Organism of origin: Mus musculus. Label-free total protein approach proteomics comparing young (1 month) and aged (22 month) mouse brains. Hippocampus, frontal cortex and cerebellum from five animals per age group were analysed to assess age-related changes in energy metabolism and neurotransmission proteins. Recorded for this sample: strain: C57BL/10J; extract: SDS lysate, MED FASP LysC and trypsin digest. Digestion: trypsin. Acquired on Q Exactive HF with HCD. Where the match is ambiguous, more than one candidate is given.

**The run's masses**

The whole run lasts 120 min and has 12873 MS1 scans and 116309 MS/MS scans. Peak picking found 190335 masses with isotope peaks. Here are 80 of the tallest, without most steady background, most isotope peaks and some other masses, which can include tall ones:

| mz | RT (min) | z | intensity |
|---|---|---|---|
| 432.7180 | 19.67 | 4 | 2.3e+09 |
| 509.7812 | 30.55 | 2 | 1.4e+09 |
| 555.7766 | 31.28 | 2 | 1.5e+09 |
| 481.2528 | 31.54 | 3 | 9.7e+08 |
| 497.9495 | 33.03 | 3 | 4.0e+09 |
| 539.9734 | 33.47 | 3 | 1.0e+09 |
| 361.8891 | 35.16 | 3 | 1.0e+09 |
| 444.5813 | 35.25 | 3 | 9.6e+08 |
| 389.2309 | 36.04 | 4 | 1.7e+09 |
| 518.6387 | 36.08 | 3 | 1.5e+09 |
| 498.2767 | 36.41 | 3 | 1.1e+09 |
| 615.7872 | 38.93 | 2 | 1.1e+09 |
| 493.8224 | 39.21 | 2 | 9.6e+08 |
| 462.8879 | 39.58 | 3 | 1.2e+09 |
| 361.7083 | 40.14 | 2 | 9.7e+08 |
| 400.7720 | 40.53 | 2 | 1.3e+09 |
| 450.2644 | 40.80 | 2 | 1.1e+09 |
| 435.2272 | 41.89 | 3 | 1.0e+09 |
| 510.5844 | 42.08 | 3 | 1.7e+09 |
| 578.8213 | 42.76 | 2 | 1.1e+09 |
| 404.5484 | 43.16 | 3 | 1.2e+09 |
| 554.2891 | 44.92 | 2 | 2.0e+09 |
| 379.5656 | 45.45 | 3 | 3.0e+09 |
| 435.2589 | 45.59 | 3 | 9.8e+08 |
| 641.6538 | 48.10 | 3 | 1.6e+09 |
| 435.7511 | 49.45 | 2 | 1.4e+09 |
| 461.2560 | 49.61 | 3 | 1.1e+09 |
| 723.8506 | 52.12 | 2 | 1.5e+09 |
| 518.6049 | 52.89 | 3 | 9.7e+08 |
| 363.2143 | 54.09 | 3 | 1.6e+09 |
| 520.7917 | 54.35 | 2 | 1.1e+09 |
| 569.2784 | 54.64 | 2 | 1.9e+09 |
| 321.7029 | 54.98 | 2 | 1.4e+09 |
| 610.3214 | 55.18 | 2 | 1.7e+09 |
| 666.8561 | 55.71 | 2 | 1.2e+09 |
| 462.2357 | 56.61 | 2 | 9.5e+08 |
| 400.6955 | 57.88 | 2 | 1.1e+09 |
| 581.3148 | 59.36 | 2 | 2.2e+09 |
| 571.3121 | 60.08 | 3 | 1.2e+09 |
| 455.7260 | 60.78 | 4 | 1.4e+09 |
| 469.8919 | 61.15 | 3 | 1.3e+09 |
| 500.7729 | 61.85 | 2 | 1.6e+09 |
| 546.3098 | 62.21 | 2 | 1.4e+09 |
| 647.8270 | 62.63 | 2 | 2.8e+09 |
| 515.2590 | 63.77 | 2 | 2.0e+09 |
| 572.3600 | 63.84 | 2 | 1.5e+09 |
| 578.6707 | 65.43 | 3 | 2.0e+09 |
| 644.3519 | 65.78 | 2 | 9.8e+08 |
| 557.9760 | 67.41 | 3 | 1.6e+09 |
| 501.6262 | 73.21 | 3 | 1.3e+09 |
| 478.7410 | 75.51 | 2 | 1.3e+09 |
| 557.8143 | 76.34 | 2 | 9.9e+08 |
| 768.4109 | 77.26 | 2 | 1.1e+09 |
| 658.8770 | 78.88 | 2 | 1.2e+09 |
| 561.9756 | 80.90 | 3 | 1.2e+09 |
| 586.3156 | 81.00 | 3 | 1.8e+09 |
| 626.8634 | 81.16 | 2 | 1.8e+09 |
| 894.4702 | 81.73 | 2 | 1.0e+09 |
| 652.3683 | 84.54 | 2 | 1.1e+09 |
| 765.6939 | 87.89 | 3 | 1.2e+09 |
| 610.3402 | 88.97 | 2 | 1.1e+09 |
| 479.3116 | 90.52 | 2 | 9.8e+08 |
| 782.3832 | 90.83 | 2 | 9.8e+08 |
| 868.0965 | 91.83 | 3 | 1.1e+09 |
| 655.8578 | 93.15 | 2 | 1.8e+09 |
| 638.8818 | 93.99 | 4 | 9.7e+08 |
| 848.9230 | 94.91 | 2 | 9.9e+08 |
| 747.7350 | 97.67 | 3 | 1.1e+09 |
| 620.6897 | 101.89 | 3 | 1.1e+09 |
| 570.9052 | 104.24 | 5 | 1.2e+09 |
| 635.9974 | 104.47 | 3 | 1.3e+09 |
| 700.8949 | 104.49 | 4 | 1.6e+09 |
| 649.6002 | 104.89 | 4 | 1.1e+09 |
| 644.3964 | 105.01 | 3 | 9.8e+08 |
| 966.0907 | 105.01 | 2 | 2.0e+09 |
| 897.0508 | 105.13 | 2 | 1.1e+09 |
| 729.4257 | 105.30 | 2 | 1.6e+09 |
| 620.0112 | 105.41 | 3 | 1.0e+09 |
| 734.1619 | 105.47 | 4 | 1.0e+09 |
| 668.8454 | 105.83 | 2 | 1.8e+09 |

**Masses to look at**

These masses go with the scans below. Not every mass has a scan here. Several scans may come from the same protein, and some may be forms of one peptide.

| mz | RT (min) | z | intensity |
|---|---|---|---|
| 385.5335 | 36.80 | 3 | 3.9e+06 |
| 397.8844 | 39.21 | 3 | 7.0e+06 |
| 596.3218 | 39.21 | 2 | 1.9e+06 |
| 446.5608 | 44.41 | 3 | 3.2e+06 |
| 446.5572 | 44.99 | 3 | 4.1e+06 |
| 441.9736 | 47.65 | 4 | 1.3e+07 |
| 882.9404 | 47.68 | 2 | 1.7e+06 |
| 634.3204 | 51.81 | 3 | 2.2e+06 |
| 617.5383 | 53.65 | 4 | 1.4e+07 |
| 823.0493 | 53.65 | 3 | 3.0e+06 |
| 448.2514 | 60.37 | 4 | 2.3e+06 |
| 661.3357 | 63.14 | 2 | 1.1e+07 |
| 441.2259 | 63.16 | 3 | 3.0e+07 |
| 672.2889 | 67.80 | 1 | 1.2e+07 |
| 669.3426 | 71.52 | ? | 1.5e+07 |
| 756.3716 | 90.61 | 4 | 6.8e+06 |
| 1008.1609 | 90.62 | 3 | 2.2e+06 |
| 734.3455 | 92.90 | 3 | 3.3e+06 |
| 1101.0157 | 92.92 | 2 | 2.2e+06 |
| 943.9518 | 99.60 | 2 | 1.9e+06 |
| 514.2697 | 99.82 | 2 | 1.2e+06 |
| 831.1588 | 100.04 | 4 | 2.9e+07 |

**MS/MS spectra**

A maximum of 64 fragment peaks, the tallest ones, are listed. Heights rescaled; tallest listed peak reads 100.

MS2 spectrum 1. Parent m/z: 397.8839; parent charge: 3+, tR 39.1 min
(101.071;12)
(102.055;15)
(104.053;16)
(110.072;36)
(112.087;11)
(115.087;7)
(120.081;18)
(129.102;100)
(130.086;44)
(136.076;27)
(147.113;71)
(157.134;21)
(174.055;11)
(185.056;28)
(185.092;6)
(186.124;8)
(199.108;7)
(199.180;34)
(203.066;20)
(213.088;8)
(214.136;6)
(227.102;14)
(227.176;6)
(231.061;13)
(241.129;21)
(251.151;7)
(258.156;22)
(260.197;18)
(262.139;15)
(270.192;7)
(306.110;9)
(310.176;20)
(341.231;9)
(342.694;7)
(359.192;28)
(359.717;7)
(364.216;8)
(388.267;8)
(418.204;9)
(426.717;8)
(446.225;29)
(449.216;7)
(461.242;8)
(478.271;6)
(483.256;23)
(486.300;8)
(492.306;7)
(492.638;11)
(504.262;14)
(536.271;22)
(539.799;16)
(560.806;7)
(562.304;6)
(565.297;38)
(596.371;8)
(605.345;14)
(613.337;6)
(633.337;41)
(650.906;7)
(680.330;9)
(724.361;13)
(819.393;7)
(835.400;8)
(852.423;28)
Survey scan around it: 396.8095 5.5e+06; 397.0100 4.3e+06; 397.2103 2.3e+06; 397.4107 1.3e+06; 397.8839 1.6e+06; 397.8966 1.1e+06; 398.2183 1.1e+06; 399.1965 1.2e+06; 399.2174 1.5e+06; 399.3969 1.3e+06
Ions assigned: 147.113 -> y1 +K, 262.139 -> y2 +D, 359.192 -> y3 +P, 446.225 -> y4 +S, 504.262 -> y8++, 560.806 -> y9++ +I, 341.231 -> b3 +AIR, 633.337 -> b5 +YE, 129.102 -> y1-H2O, 130.086 -> y1-NH3, 157.134 -> a2, 605.345 -> a5, 449.216 -> RYE internal, 102.055 -> imm E, 112.087 -> imm R-NH3, 136.076 -> imm Y
Proposed peptide: AIRYEISPDK (secure, 99%)
From: A-type potassium channel modulatory protein DPP6 (Dpp6, Q9Z218)

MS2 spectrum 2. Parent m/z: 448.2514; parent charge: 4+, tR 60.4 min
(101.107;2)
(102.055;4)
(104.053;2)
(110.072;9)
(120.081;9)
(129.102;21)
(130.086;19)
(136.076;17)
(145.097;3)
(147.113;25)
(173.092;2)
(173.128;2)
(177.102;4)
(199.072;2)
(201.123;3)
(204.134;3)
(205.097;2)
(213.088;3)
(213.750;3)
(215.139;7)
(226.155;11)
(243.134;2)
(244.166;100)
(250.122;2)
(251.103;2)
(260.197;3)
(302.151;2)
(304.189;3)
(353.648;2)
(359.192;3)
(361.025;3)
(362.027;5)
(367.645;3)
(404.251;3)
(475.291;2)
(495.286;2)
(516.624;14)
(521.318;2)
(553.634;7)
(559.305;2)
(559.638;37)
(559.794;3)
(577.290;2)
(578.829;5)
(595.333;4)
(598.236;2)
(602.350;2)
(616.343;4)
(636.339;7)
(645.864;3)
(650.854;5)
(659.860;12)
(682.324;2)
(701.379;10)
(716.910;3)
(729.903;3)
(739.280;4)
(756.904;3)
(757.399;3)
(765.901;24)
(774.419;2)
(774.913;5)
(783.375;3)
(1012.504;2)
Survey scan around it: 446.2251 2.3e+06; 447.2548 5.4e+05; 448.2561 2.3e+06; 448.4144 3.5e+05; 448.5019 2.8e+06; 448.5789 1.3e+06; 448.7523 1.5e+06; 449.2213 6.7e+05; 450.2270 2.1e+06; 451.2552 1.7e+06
Ions assigned: 147.113 -> y1 +K, 359.192 -> y3 +PD, 559.305 -> y5 +IS, 516.624 -> y13+++, 559.638 -> y14+++ +E, 243.134 -> b2 +IE, 616.343 -> b10++, 129.102 -> y1-H2O, 130.086 -> y1-NH3, 215.139 -> a2, 101.107 -> imm K, 102.055 -> imm E, 136.076 -> imm Y
Proposed peptide: IESLRAIRYEISPDK (favoured, 75%); IESLRAIRYEISDPK (outside chance, 15%)
The peaks leave doubt about the order of one residue pair.
From: A-type potassium channel modulatory protein DPP6 (Dpp6, Q9Z218), if the peptide is right

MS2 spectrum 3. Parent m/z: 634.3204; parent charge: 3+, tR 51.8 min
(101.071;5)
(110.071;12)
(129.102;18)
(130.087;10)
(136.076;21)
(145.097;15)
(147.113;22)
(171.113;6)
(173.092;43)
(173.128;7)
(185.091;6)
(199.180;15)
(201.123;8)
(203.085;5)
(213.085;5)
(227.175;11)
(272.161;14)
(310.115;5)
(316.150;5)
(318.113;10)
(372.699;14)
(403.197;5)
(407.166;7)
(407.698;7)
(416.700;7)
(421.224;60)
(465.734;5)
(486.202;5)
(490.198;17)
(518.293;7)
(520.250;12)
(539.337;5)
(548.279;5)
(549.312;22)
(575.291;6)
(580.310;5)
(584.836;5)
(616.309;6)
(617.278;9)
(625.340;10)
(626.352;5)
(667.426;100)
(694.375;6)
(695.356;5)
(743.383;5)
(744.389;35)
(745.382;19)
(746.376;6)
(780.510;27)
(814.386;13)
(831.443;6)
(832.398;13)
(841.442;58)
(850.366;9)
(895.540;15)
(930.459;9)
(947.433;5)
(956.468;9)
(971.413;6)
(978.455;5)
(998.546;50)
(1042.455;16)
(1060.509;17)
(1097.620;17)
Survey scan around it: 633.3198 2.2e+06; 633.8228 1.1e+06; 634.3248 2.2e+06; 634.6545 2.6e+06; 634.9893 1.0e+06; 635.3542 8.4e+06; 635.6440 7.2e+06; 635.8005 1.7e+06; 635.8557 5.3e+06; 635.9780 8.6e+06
Ions assigned: 147.113 -> y1 +K, 518.293 -> y5, 744.389 -> y7 +PE, 372.699 -> y7++, 841.442 -> y8 +P, 421.224 -> y8++, 956.468 -> y9 +D, 520.250 -> b5, 832.398 -> b8 +PQS, 416.700 -> b8++, 1060.509 -> b10 +LD, 129.102 -> y1-H2O, 130.087 -> y1-NH3, 201.123 -> y2-NH3, 814.386 -> b8-H2O, 407.698 -> b8-H2O++, 310.115 -> HGD internal, 316.150 -> SLD internal, 407.166 -> PHGD internal, 101.071 -> imm Q, 110.071 -> imm H
Proposed peptide: IPHGDPQSLDPPEVSNAK (probable, 90%)
From: A-type potassium channel modulatory protein DPP6 (Dpp6, Q9Z218)

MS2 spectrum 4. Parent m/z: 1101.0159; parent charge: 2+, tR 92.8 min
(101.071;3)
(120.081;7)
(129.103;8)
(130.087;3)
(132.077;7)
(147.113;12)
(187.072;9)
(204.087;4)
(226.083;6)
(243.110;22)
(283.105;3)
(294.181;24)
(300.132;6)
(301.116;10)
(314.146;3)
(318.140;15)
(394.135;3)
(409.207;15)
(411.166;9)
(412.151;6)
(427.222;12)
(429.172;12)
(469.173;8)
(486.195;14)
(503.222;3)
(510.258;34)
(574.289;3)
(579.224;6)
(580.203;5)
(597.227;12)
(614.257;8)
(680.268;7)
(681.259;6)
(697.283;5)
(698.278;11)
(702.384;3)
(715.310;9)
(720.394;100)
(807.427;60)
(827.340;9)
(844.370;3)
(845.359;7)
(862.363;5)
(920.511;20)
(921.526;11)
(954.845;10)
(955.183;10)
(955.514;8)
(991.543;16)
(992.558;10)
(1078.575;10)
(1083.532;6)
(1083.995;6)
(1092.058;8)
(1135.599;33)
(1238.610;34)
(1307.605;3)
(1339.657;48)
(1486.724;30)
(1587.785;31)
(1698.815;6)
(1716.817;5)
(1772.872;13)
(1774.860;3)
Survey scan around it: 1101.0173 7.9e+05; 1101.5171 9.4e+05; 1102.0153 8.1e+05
Ions assigned: 147.113 -> y1 +K, 294.181 -> y2 +F, 409.207 -> y3 +D, 510.258 -> y4 +T, 720.394 -> y6 +PI, 807.427 -> y7 +S, 920.511 -> y8 +L, 991.543 -> y9 +A, 1078.575 -> y10 +S, 1135.599 -> y11 +G, 1238.610 -> y12 +C, 1339.657 -> y13 +T, 1486.724 -> y14 +F, 1587.785 -> y15 +T, 1772.872 -> y17 +GQ, 187.072 -> b2 +GE, 301.116 -> b3 +N, 429.172 -> b4 +Q, 486.195 -> b5 +G, 614.257 -> b6 +Q, 715.310 -> b7 +T, 862.363 -> b8 +F, 129.103 -> y1-H2O, 130.087 -> y1-NH3, 702.384 -> y6-H2O, 1698.815 -> y16-NH3, 283.105 -> b3-H2O, 411.166 -> b4-H2O, 412.151 -> b4-NH3, 469.173 -> b5-NH3, 597.227 -> b6-NH3, 697.283 -> b7-H2O, 698.278 -> b7-NH3, 844.370 -> b8-H2O, 243.110 -> NQ internal, 300.132 -> NQG internal, 314.146 -> QGQ internal, 427.222 -> PITD internal, 574.289 -> PITDF internal, 101.071 -> imm Q, 120.081 -> imm F
Proposed peptide: GENQGQTFTCGSALSPITDFK (secure, 99%)
From: A-type potassium channel modulatory protein DPP6 (Dpp6, Q9Z218)

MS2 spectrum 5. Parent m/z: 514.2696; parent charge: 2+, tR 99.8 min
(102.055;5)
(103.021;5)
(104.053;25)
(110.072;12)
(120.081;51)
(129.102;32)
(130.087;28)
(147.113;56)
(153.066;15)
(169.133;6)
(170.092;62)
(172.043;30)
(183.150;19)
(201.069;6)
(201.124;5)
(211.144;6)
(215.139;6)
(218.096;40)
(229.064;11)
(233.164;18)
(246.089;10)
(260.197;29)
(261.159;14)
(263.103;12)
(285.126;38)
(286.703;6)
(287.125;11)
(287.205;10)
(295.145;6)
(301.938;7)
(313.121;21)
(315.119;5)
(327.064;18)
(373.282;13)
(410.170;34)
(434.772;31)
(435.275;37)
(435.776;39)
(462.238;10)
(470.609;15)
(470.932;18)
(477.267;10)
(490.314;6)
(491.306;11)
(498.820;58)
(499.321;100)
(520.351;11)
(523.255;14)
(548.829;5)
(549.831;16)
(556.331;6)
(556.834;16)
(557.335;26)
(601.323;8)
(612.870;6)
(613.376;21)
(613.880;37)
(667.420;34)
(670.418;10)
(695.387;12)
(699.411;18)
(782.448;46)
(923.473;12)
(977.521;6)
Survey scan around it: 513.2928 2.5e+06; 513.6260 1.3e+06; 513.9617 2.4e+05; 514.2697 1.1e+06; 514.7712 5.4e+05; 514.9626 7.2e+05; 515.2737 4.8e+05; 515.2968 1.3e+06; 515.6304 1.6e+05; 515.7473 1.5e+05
Ions assigned: 147.113 -> y1 +K, 260.197 -> y2 +L, 373.282 -> y3 +L, 520.351 -> y4 +F, 667.420 -> y5 +F, 782.448 -> y6 +D, 246.089 -> b2 +NM, 129.102 -> y1-H2O, 130.087 -> y1-NH3, 229.064 -> b2-NH3, 218.096 -> a2, 410.170 -> DFF internal, 523.255 -> DFFL internal, 104.053 -> imm M, 120.081 -> imm F
Proposed peptide: NMDFFLLK (secure, 99%)
From: A-type potassium channel modulatory protein DPP6 (Dpp6, Q9Z218)

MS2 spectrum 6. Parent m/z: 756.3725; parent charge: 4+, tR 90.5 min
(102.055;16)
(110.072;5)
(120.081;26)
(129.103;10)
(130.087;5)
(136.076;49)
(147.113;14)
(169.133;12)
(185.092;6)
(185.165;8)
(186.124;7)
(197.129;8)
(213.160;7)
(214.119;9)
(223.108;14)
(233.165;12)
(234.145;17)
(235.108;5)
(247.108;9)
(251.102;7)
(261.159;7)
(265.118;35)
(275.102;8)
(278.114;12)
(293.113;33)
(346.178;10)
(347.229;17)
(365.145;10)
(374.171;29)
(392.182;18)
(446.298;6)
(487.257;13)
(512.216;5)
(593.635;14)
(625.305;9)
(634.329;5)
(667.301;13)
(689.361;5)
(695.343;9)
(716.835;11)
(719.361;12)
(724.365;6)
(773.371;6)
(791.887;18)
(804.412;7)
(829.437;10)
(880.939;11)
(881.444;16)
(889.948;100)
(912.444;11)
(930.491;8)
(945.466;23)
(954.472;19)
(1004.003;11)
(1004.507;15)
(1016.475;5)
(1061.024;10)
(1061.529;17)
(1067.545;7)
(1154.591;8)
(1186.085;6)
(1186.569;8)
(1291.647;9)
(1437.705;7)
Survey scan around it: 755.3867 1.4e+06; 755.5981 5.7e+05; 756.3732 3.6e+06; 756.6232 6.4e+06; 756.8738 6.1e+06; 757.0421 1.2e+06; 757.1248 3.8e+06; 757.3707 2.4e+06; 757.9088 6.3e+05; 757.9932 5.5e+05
Ions assigned: 147.113 -> y1 +K, 234.145 -> y2 +S, 347.229 -> y3 +L, 446.298 -> y4 +V, 829.437 -> y7 +GYY, 930.491 -> y8 +T, 1067.545 -> y9 +H, 1154.591 -> y10 +S, 1291.647 -> y11 +H, 791.887 -> y13++ +YQ, 889.948 -> y15++ +PV, 593.635 -> y15+++, 954.472 -> y16++ +E, 1004.003 -> y17++ +V, 1061.024 -> y18++ +N, 1186.085 -> y20++ +SY, 293.113 -> b2 +EY, 392.182 -> b3 +V, 1016.475 -> b8, 129.103 -> y1-H2O, 130.087 -> y1-NH3, 880.939 -> y15-H2O++, 881.444 -> y15-NH3++, 945.466 -> y16-H2O++, 275.102 -> b2-H2O, 374.171 -> b3-H2O, 487.257 -> b4-H2O, 634.329 -> b5-H2O, 102.055 -> a1, 265.118 -> a2, 169.133 -> PV-CO internal, 185.165 -> VL-CO internal, 186.124 -> NV-CO internal, 197.129 -> PV internal, 213.160 -> VL internal, 214.119 -> NV internal, 223.108 -> SY-CO internal, 233.165 -> LF-CO internal, 235.108 -> FS internal, 251.102 -> SY internal, 261.159 -> LF internal, 278.114 -> YN internal, 365.145 -> SYN internal, 512.216 -> FSYN internal, 110.072 -> imm H, 120.081 -> imm F, 136.076 -> imm Y, 1004.507 -> y17++ 13C, 1061.529 -> y18++ 13C
Proposed peptide: EYVLFSYNVEPVYQHSHTGYYVLSK (secure, 99%)
From: A-type potassium channel modulatory protein DPP6 (Dpp6, Q9Z218)

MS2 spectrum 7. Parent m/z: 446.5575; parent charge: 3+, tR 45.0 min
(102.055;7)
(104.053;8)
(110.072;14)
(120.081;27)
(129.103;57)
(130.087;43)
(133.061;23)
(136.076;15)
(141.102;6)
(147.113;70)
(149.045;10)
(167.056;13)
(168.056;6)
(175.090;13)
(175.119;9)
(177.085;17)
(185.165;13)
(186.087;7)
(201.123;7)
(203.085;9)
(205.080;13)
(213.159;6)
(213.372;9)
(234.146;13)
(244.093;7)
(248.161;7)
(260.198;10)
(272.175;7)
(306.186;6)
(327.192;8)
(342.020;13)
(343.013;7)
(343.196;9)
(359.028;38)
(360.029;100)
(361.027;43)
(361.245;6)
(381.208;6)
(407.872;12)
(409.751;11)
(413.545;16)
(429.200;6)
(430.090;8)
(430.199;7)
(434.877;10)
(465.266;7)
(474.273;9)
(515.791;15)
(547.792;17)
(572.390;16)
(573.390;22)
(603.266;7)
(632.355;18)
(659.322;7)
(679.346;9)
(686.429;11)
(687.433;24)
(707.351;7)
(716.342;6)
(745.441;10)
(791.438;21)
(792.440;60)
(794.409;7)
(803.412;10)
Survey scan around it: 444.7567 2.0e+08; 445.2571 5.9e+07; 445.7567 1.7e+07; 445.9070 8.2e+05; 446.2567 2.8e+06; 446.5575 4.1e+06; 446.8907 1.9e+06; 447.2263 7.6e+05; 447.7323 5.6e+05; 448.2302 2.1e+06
Ions assigned: 147.113 -> y1 +K, 260.198 -> y2 +L, 409.751 -> y7++, 474.273 -> y8++ +E, 547.792 -> y9++ +M(+15.99), 244.093 -> b2 +DQ, 129.103 -> y1-H2O, 130.087 -> y1-NH3, 465.266 -> y8-H2O++, 515.791 -> y9-CH4SO++, 102.055 -> imm E, 104.053 -> imm M
Proposed peptide: DQM(+15.99)EAVRTMLK (secure, 98%)
From: A-type potassium channel modulatory protein DPP6 (Dpp6, Q9Z218)

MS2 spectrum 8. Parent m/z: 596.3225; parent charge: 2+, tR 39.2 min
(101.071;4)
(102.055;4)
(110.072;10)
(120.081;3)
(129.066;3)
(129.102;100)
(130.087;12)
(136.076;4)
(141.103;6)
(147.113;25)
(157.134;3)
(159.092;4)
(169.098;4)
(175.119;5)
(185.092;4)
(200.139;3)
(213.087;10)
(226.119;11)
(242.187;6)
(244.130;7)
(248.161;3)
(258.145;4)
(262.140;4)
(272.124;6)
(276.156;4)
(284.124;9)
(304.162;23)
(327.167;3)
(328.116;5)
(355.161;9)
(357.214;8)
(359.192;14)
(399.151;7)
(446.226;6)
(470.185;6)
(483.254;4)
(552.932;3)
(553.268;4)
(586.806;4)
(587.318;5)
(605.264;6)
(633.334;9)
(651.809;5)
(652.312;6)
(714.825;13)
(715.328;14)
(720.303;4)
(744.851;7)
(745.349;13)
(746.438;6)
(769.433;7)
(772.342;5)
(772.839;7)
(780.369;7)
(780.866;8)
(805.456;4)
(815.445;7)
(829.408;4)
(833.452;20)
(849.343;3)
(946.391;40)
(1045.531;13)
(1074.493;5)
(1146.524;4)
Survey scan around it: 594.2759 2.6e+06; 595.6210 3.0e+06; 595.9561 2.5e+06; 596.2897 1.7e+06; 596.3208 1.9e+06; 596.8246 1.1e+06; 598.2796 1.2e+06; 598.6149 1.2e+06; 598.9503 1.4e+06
The same neutral mass as scan 1, in a different charge state and at about the same time. The peaks in common include that scan's b5, y1, y2, y3 and y4.
Ions assigned: 147.113 -> y1 +K, 262.140 -> y2 +D, 359.192 -> y3 +P, 446.226 -> y4 +S, 633.334 -> b5, 833.452 -> b7 +IS, 1045.531 -> b9 +PD, 129.102 -> y1-H2O, 130.087 -> y1-NH3, 244.130 -> y2-H2O, 815.445 -> b7-H2O, 157.134 -> a2, 805.456 -> a7, 587.318 -> p-H2O++, 102.055 -> imm E, 136.076 -> imm Y
Proposed peptide: AIRYEISPDK (secure, 99%)
From: A-type potassium channel modulatory protein DPP6 (Dpp6, Q9Z218)
Apparently also in the isolation window: IKDPDAAKPEDWDER, charge 3, m/z 595.62; its peaks: 175.119 -> y1, 242.187 -> b2, 304.162 -> y2, 357.214 -> b3, 605.264 -> y4, 849.343 -> y6, 946.391 -> y7

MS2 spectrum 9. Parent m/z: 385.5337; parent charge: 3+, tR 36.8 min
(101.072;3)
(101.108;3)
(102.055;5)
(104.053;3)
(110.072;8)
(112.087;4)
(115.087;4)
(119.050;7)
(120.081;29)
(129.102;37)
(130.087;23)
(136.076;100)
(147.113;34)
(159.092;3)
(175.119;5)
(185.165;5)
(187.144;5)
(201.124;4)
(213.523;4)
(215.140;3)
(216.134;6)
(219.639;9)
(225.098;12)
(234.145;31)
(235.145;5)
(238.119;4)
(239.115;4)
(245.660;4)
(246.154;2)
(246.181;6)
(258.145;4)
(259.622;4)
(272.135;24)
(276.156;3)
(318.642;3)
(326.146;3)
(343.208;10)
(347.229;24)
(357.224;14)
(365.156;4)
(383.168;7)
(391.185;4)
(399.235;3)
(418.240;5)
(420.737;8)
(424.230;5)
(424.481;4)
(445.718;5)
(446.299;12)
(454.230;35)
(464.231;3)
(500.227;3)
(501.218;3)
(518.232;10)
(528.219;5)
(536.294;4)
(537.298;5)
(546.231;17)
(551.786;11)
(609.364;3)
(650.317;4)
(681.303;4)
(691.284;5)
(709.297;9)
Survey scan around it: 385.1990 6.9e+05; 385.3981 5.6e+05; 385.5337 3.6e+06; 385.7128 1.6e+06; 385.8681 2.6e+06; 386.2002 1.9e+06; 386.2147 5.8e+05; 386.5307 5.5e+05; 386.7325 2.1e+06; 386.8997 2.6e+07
Against scan 6, this peptide measures about 1867.88 Da lighter. Recurring here: scan 6's y1, y2, y3 and y4.
Ions assigned: 147.113 -> y1 +K, 234.145 -> y2 +S, 347.229 -> y3 +L, 446.299 -> y4 +V, 609.364 -> y5 +Y, 225.098 -> b2 +SH, 326.146 -> b3 +T, 383.168 -> b4 +G, 546.231 -> b5 +Y, 709.297 -> b6 +Y, 129.102 -> y1-H2O, 130.087 -> y1-NH3, 216.134 -> y2-H2O, 215.140 -> y4-NH3++, 365.156 -> b4-H2O, 528.219 -> b5-H2O, 691.284 -> b6-H2O, 518.232 -> a5, 681.303 -> a6, 201.124 -> LS internal, 239.115 -> HT internal, 101.108 -> imm K, 110.072 -> imm H, 136.076 -> imm Y
Proposed peptide: SHTGYYVLSK (secure, 99%)
From: A-type potassium channel modulatory protein DPP6 (Dpp6, Q9Z218)

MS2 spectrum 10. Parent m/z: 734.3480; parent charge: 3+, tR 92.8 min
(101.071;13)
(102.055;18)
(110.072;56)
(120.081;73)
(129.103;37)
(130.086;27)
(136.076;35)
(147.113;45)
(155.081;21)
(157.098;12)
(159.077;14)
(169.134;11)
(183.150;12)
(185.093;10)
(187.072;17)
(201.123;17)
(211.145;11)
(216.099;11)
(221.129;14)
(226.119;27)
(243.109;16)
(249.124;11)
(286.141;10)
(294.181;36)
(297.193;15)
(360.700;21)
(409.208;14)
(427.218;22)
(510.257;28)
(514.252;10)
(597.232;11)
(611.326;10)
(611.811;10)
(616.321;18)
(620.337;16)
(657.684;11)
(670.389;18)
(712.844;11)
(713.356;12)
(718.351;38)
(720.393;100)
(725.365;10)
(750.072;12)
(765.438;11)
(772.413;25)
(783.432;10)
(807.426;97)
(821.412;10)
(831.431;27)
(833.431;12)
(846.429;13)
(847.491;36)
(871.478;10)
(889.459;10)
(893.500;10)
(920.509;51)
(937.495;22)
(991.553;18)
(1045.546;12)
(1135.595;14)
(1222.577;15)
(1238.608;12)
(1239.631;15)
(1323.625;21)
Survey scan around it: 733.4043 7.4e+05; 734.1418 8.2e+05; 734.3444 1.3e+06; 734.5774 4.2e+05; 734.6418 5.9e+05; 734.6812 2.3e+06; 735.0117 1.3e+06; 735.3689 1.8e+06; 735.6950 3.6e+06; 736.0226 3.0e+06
Same neutral mass as scan 4, in a different charge state and at about the same time. Shared peaks include scan 4's y3, y4, y6, y7, y8, y9, y11 and y12.
Ions assigned: 147.113 -> y1 +K, 294.181 -> y2 +F, 409.208 -> y3 +D, 510.257 -> y4 +T, 720.393 -> y6 +PI, 360.700 -> y6++, 807.426 -> y7 +S, 920.509 -> y8 +L, 991.553 -> y9 +A, 1135.595 -> y11 +GS, 1238.608 -> y12 +C, 187.072 -> b2 +GE, 129.103 -> y1-H2O, 130.086 -> y1-NH3, 597.232 -> b6-NH3, 159.077 -> a2, 157.098 -> SP-CO internal, 183.150 -> PI-CO internal, 185.093 -> SP internal, 201.123 -> LS internal, 211.145 -> PI internal, 216.099 -> GSA internal, 221.129 -> TF-CO internal, 243.109 -> NQ internal, 249.124 -> TF internal, 427.218 -> PITD internal, 101.071 -> imm Q, 102.055 -> imm E, 120.081 -> imm F
Proposed peptide: GENQGQTFTCGSALSPITDFK (secure, 99%)
From: A-type potassium channel modulatory protein DPP6 (Dpp6, Q9Z218)

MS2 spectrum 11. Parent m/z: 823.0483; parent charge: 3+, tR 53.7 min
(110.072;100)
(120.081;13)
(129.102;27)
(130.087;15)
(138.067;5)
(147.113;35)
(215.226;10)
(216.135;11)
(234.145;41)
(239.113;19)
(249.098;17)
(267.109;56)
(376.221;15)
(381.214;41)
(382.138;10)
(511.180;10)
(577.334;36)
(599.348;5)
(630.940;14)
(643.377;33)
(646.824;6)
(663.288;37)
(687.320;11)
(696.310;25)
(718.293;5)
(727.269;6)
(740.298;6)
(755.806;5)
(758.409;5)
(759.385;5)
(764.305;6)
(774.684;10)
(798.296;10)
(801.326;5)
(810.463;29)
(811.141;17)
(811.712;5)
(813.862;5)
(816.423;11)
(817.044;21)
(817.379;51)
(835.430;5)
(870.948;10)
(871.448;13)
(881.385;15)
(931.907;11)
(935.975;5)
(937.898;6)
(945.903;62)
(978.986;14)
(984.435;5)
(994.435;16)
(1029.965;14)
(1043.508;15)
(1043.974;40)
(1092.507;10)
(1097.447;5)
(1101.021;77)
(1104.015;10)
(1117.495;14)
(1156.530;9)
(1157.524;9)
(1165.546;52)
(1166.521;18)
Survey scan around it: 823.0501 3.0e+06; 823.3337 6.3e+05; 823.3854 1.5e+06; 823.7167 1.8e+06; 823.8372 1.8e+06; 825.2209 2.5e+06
Ions assigned: 147.113 -> y1 +K, 234.145 -> y2 +S, 381.214 -> y3 +F, 577.334 -> y5 +PV, 835.430 -> y7 +EE, 870.948 -> y14++, 978.986 -> y16++ +SE, 1043.508 -> y17++ +E, 1101.021 -> y18++ +D, 1165.546 -> y19++ +E, 267.109 -> b2 +HE, 382.138 -> b3 +D, 511.180 -> b4 +E, 798.296 -> b7 +SEA, 1097.447 -> b9 +WL, 881.385 -> b14++, 945.903 -> b15++ +E, 994.435 -> b16++ +P, 1043.974 -> b17++ +V, 1117.495 -> b18++ +F, 129.102 -> y1-H2O, 130.087 -> y1-NH3, 216.135 -> y2-H2O, 1092.507 -> y18-NH3++, 1156.530 -> y19-H2O++, 249.098 -> b2-H2O, 239.113 -> a2, 817.044 -> p-H2O+++, 817.379 -> p-NH3+++, 110.072 -> imm H, 120.081 -> imm F, 871.448 -> y14++ 13C
Proposed peptide: HEDESEAWLHRQNEEPVFSK (secure, 99%)
From: A-type potassium channel modulatory protein DPP6 (Dpp6, Q9Z218)

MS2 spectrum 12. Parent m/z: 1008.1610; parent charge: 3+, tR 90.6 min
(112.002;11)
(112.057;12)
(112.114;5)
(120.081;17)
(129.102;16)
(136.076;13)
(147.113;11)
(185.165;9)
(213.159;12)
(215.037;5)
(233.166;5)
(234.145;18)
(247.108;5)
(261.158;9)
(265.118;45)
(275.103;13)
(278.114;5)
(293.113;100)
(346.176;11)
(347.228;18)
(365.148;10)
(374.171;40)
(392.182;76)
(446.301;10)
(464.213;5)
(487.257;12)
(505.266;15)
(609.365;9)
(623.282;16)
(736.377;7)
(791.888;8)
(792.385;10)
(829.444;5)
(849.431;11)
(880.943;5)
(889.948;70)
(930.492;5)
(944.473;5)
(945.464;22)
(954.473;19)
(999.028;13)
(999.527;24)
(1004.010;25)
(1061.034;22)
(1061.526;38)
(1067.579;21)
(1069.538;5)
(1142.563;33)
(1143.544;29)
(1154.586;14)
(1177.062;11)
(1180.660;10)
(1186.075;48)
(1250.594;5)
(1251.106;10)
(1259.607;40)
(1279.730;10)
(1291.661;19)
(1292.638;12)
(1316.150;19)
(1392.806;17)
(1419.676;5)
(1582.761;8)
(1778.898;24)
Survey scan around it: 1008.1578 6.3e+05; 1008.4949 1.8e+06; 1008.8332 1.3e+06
Same neutral mass as scan 6, at another charge and at about the same time. Recurring here: scan 6's y10, y11, y13++, y15++, y16++, y17++, y18++ and y20++.
Ions assigned: 147.113 -> y1 +K, 234.145 -> y2 +S, 347.228 -> y3 +L, 446.301 -> y4 +V, 609.365 -> y5 +Y, 829.444 -> y7 +GY, 930.492 -> y8 +T, 1154.586 -> y10 +SH, 1291.661 -> y11 +H, 1419.676 -> y12 +Q, 1582.761 -> y13 +Y, 791.888 -> y13++, 1778.898 -> y15 +PV, 889.948 -> y15++, 954.473 -> y16++ +E, 1004.010 -> y17++ +V, 1061.034 -> y18++ +N, 1142.563 -> y19++ +Y, 1186.075 -> y20++ +S, 1259.607 -> y21++ +F, 1316.150 -> y22++ +L, 293.113 -> b2 +EY, 392.182 -> b3 +V, 505.266 -> b4 +L, 129.102 -> y1-H2O, 880.943 -> y15-H2O++, 945.464 -> y16-H2O++, 1177.062 -> y20-H2O++, 1250.594 -> y21-H2O++, 1251.106 -> y21-NH3++, 275.103 -> b2-H2O, 374.171 -> b3-H2O, 487.257 -> b4-H2O, 265.118 -> a2, 185.165 -> VL-CO internal, 213.159 -> VL internal, 233.166 -> LF-CO internal, 261.158 -> LF internal, 278.114 -> YN internal, 365.148 -> SYN internal, 464.213 -> SYNV internal, 120.081 -> imm F, 136.076 -> imm Y, 792.385 -> y13++ 13C, 1061.526 -> y18++ 13C
Proposed peptide: EYVLFSYNVEPVYQHSHTGYYVLSK (secure, 99%)
From: A-type potassium channel modulatory protein DPP6 (Dpp6, Q9Z218)

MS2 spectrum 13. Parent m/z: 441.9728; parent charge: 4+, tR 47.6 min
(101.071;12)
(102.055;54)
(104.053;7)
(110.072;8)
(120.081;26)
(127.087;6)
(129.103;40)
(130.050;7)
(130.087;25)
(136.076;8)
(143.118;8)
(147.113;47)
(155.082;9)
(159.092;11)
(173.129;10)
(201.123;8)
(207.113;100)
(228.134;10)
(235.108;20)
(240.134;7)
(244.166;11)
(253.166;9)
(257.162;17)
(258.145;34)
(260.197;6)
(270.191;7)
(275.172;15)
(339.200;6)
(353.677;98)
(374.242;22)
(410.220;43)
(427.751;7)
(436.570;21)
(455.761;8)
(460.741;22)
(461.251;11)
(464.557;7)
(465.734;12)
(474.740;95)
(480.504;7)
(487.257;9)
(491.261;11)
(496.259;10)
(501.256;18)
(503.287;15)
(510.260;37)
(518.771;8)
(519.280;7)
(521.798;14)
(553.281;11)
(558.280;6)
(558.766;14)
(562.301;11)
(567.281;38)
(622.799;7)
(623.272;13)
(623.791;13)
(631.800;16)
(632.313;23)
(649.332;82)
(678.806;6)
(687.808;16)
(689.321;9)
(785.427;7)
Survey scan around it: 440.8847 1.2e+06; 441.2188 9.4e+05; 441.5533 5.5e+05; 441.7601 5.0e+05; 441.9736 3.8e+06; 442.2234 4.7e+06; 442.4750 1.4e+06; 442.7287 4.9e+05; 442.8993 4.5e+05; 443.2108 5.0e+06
Ions assigned: 147.113 -> y1 +K, 275.172 -> y2 +Q, 374.242 -> y3 +V, 503.287 -> y4 +E, 353.677 -> b5++, 410.220 -> b6++ +L, 474.740 -> b7++ +E, 510.260 -> b8++ +A, 567.281 -> b9++ +N, 631.800 -> b10++ +E, 464.557 -> b11+++ +E, 129.103 -> y1-H2O, 130.087 -> y1-NH3, 257.162 -> y2-H2O, 258.145 -> y2-NH3, 689.321 -> b5-NH3, 465.734 -> b7-H2O++, 501.256 -> b8-H2O++, 558.280 -> b9-H2O++, 558.766 -> b9-NH3++, 622.799 -> b10-H2O++, 687.808 -> b11-NH3++, 228.134 -> VQ internal, 101.071 -> imm Q, 102.055 -> imm E, 104.053 -> imm M, 120.081 -> imm F
Proposed peptide: RRMFDLEANEEVQK (secure, 99%)
From: A-type potassium channel modulatory protein DPP6 (Dpp6, Q9Z218)

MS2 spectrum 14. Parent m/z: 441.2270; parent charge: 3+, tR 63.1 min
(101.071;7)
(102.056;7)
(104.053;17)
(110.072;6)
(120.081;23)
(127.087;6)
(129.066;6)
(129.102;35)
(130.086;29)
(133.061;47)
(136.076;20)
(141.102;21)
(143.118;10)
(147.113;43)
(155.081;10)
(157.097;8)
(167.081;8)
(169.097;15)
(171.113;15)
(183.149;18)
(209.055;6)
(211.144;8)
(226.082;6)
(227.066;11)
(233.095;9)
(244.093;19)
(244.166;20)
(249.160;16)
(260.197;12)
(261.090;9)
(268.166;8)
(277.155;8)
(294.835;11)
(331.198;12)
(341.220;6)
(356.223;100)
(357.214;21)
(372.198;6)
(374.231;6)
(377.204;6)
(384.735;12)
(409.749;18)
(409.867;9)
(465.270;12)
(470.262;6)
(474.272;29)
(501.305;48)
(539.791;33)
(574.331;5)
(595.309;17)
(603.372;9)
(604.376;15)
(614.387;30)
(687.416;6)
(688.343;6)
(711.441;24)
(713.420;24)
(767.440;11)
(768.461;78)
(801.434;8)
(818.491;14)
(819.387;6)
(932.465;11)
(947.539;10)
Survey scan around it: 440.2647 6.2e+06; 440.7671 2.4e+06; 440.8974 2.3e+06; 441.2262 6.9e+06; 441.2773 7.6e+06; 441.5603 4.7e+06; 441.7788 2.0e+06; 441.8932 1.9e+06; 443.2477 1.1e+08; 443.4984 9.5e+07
Relative to scan 7, the neutral mass is about 15.99 Da lighter. Shared peaks include that scan's b2, y1, y2, y7++ and y8++. Moved by the same mass, divided by the ion's charge: scan 7's y9++ to 539.791.
Ions assigned: 147.113 -> y1 +K, 260.197 -> y2 +L, 374.231 -> y6++, 818.491 -> y7 +A, 409.749 -> y7++, 947.539 -> y8 +E, 474.272 -> y8++, 539.791 -> y9++ +M, 244.093 -> b2 +DQ, 129.102 -> y1-H2O, 130.086 -> y1-NH3, 465.270 -> y8-H2O++, 595.309 -> y10-NH3++, 226.082 -> b2-H2O, 227.066 -> b2-NH3, 101.071 -> imm Q, 102.056 -> imm E, 104.053 -> imm M
Proposed peptide: DQMEAVRTMLK (secure, 99%)
From: A-type potassium channel modulatory protein DPP6 (Dpp6, Q9Z218)

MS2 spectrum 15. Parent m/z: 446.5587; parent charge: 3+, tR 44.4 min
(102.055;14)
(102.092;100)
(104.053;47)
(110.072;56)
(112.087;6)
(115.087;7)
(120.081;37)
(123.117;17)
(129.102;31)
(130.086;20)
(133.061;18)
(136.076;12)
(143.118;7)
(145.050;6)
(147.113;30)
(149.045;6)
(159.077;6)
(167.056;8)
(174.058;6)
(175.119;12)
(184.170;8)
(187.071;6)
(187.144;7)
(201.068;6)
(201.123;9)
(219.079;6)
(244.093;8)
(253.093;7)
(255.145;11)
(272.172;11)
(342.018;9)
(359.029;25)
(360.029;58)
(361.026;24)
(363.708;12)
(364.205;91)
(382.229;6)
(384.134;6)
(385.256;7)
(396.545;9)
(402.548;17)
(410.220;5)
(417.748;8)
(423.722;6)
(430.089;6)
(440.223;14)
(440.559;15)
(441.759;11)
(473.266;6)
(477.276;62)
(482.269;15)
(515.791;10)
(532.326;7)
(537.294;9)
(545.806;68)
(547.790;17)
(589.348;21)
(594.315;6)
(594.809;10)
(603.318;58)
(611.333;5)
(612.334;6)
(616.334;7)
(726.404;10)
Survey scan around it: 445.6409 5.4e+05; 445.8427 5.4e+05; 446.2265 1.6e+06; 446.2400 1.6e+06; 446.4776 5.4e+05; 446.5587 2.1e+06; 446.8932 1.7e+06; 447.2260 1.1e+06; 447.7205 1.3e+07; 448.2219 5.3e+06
The same precursor as scan 7. A modification may sit on another residue here, which would move the fragments between the two sites. Shared peaks include that scan's b2, y1 and y9++.
Ions assigned: 147.113 -> y1 +K, 382.229 -> y6++, 417.748 -> y7++ +A, 482.269 -> y8++ +E, 547.790 -> y9++ +M, 244.093 -> b2 +DQ, 129.102 -> y1-H2O, 130.086 -> y1-NH3, 473.266 -> y8-H2O++, 515.791 -> y9-CH4SO++, 440.559 -> p-H2O+++, 102.055 -> imm E, 104.053 -> imm M, 112.087 -> imm R-NH3
Proposed peptide: DQMEAVRTM(+15.99)LK (probable, 90%)
From: A-type potassium channel modulatory protein DPP6 (Dpp6, Q9Z218)

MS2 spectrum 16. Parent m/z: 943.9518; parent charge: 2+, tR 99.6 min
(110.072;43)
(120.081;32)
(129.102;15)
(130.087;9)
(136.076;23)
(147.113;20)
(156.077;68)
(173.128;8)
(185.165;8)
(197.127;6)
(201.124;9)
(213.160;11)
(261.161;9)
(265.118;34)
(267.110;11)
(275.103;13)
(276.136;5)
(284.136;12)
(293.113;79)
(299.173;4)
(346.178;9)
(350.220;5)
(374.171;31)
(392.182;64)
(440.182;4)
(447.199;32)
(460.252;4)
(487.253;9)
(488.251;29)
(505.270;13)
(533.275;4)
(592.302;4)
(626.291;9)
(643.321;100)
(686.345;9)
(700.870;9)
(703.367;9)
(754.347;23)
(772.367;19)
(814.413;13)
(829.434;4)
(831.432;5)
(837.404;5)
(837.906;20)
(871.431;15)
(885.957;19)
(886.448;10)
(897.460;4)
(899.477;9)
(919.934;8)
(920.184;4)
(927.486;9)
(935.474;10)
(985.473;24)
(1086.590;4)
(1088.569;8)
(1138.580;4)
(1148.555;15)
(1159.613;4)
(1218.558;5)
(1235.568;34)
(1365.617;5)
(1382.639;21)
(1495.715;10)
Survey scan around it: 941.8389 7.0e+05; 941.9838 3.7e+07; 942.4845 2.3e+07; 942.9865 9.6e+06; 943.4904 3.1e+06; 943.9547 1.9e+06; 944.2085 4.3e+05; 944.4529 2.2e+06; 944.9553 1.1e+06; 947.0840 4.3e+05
Against scan 6, the neutral mass is about 1135.57 Da lighter. Shared peaks include scan 6's b2 and b3. Shifted by that mass: scan 6's y11 to 156.077 (y1 here).
Ions assigned: 156.077 -> y1 +H, 284.136 -> y2 +Q, 447.199 -> y3 +Y, 643.321 -> y5 +PV, 772.367 -> y6 +E, 871.431 -> y7 +V, 985.473 -> y8 +N, 1235.568 -> y10 +SY, 1382.639 -> y11 +F, 1495.715 -> y12 +L, 293.113 -> b2 +EY, 392.182 -> b3 +V, 505.270 -> b4 +L, 267.110 -> y2-NH3, 626.291 -> y5-NH3, 754.347 -> y6-H2O, 1365.617 -> y11-NH3, 275.103 -> b2-H2O, 374.171 -> b3-H2O, 487.253 -> b4-H2O, 265.118 -> a2, 185.165 -> VL-CO internal, 197.127 -> PV internal, 213.160 -> VL internal, 261.161 -> LF internal, 488.251 -> PVYQ internal, 110.072 -> imm H, 120.081 -> imm F, 136.076 -> imm Y
Proposed peptide: EYVLFSYNVEPVYQH (secure, 99%)
From: A-type potassium channel modulatory protein DPP6 (Dpp6, Q9Z218)

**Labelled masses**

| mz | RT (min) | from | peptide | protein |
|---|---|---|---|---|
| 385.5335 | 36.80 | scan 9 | SHTGYYVLSK | Dpp6 |
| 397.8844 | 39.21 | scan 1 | AIRYEISPDK | Dpp6 |
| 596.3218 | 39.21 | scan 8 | AIRYEISPDK | Dpp6 |
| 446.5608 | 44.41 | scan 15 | DQMEAVRTM(+15.99)LK | Dpp6 |
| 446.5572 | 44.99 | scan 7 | DQM(+15.99)EAVRTMLK | Dpp6 |
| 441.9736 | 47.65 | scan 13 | RRMFDLEANEEVQK | Dpp6 |
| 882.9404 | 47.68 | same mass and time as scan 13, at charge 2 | RRMFDLEANEEVQK | Dpp6 |
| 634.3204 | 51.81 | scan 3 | IPHGDPQSLDPPEVSNAK | Dpp6 |
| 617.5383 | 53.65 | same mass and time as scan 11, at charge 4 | HEDESEAWLHRQNEEPVFSK | Dpp6 |
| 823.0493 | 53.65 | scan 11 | HEDESEAWLHRQNEEPVFSK | Dpp6 |
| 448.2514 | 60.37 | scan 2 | IESLRAIRYEISPDK (uncertain) | Dpp6, if the peptide is right |
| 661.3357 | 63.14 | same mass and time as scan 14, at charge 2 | DQMEAVRTMLK | Dpp6 |
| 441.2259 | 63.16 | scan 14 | DQMEAVRTMLK | Dpp6 |
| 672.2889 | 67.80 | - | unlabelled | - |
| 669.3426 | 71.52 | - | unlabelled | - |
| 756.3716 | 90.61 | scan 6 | EYVLFSYNVEPVYQHSHTGYYVLSK | Dpp6 |
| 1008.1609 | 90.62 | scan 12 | EYVLFSYNVEPVYQHSHTGYYVLSK | Dpp6 |
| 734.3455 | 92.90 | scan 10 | GENQGQTFTCGSALSPITDFK | Dpp6 |
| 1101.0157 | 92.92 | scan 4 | GENQGQTFTCGSALSPITDFK | Dpp6 |
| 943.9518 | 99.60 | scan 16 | EYVLFSYNVEPVYQH | Dpp6 |
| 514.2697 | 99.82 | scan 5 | NMDFFLLK | Dpp6 |
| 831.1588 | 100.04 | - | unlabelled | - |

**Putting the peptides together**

- Scans 1, 3, 4, 5, 6, 7, 8, 9, 10, 11, 12, 13, 14, 15 and 16: 10 peptides of A-type potassium channel modulatory protein DPP6 (Dpp6, Q9Z218). These scans cover residues 128-180, 361-380, 485-492, 510-523, 626-636 and 665-685 of its 804 residues. Scan 2 may belong here too.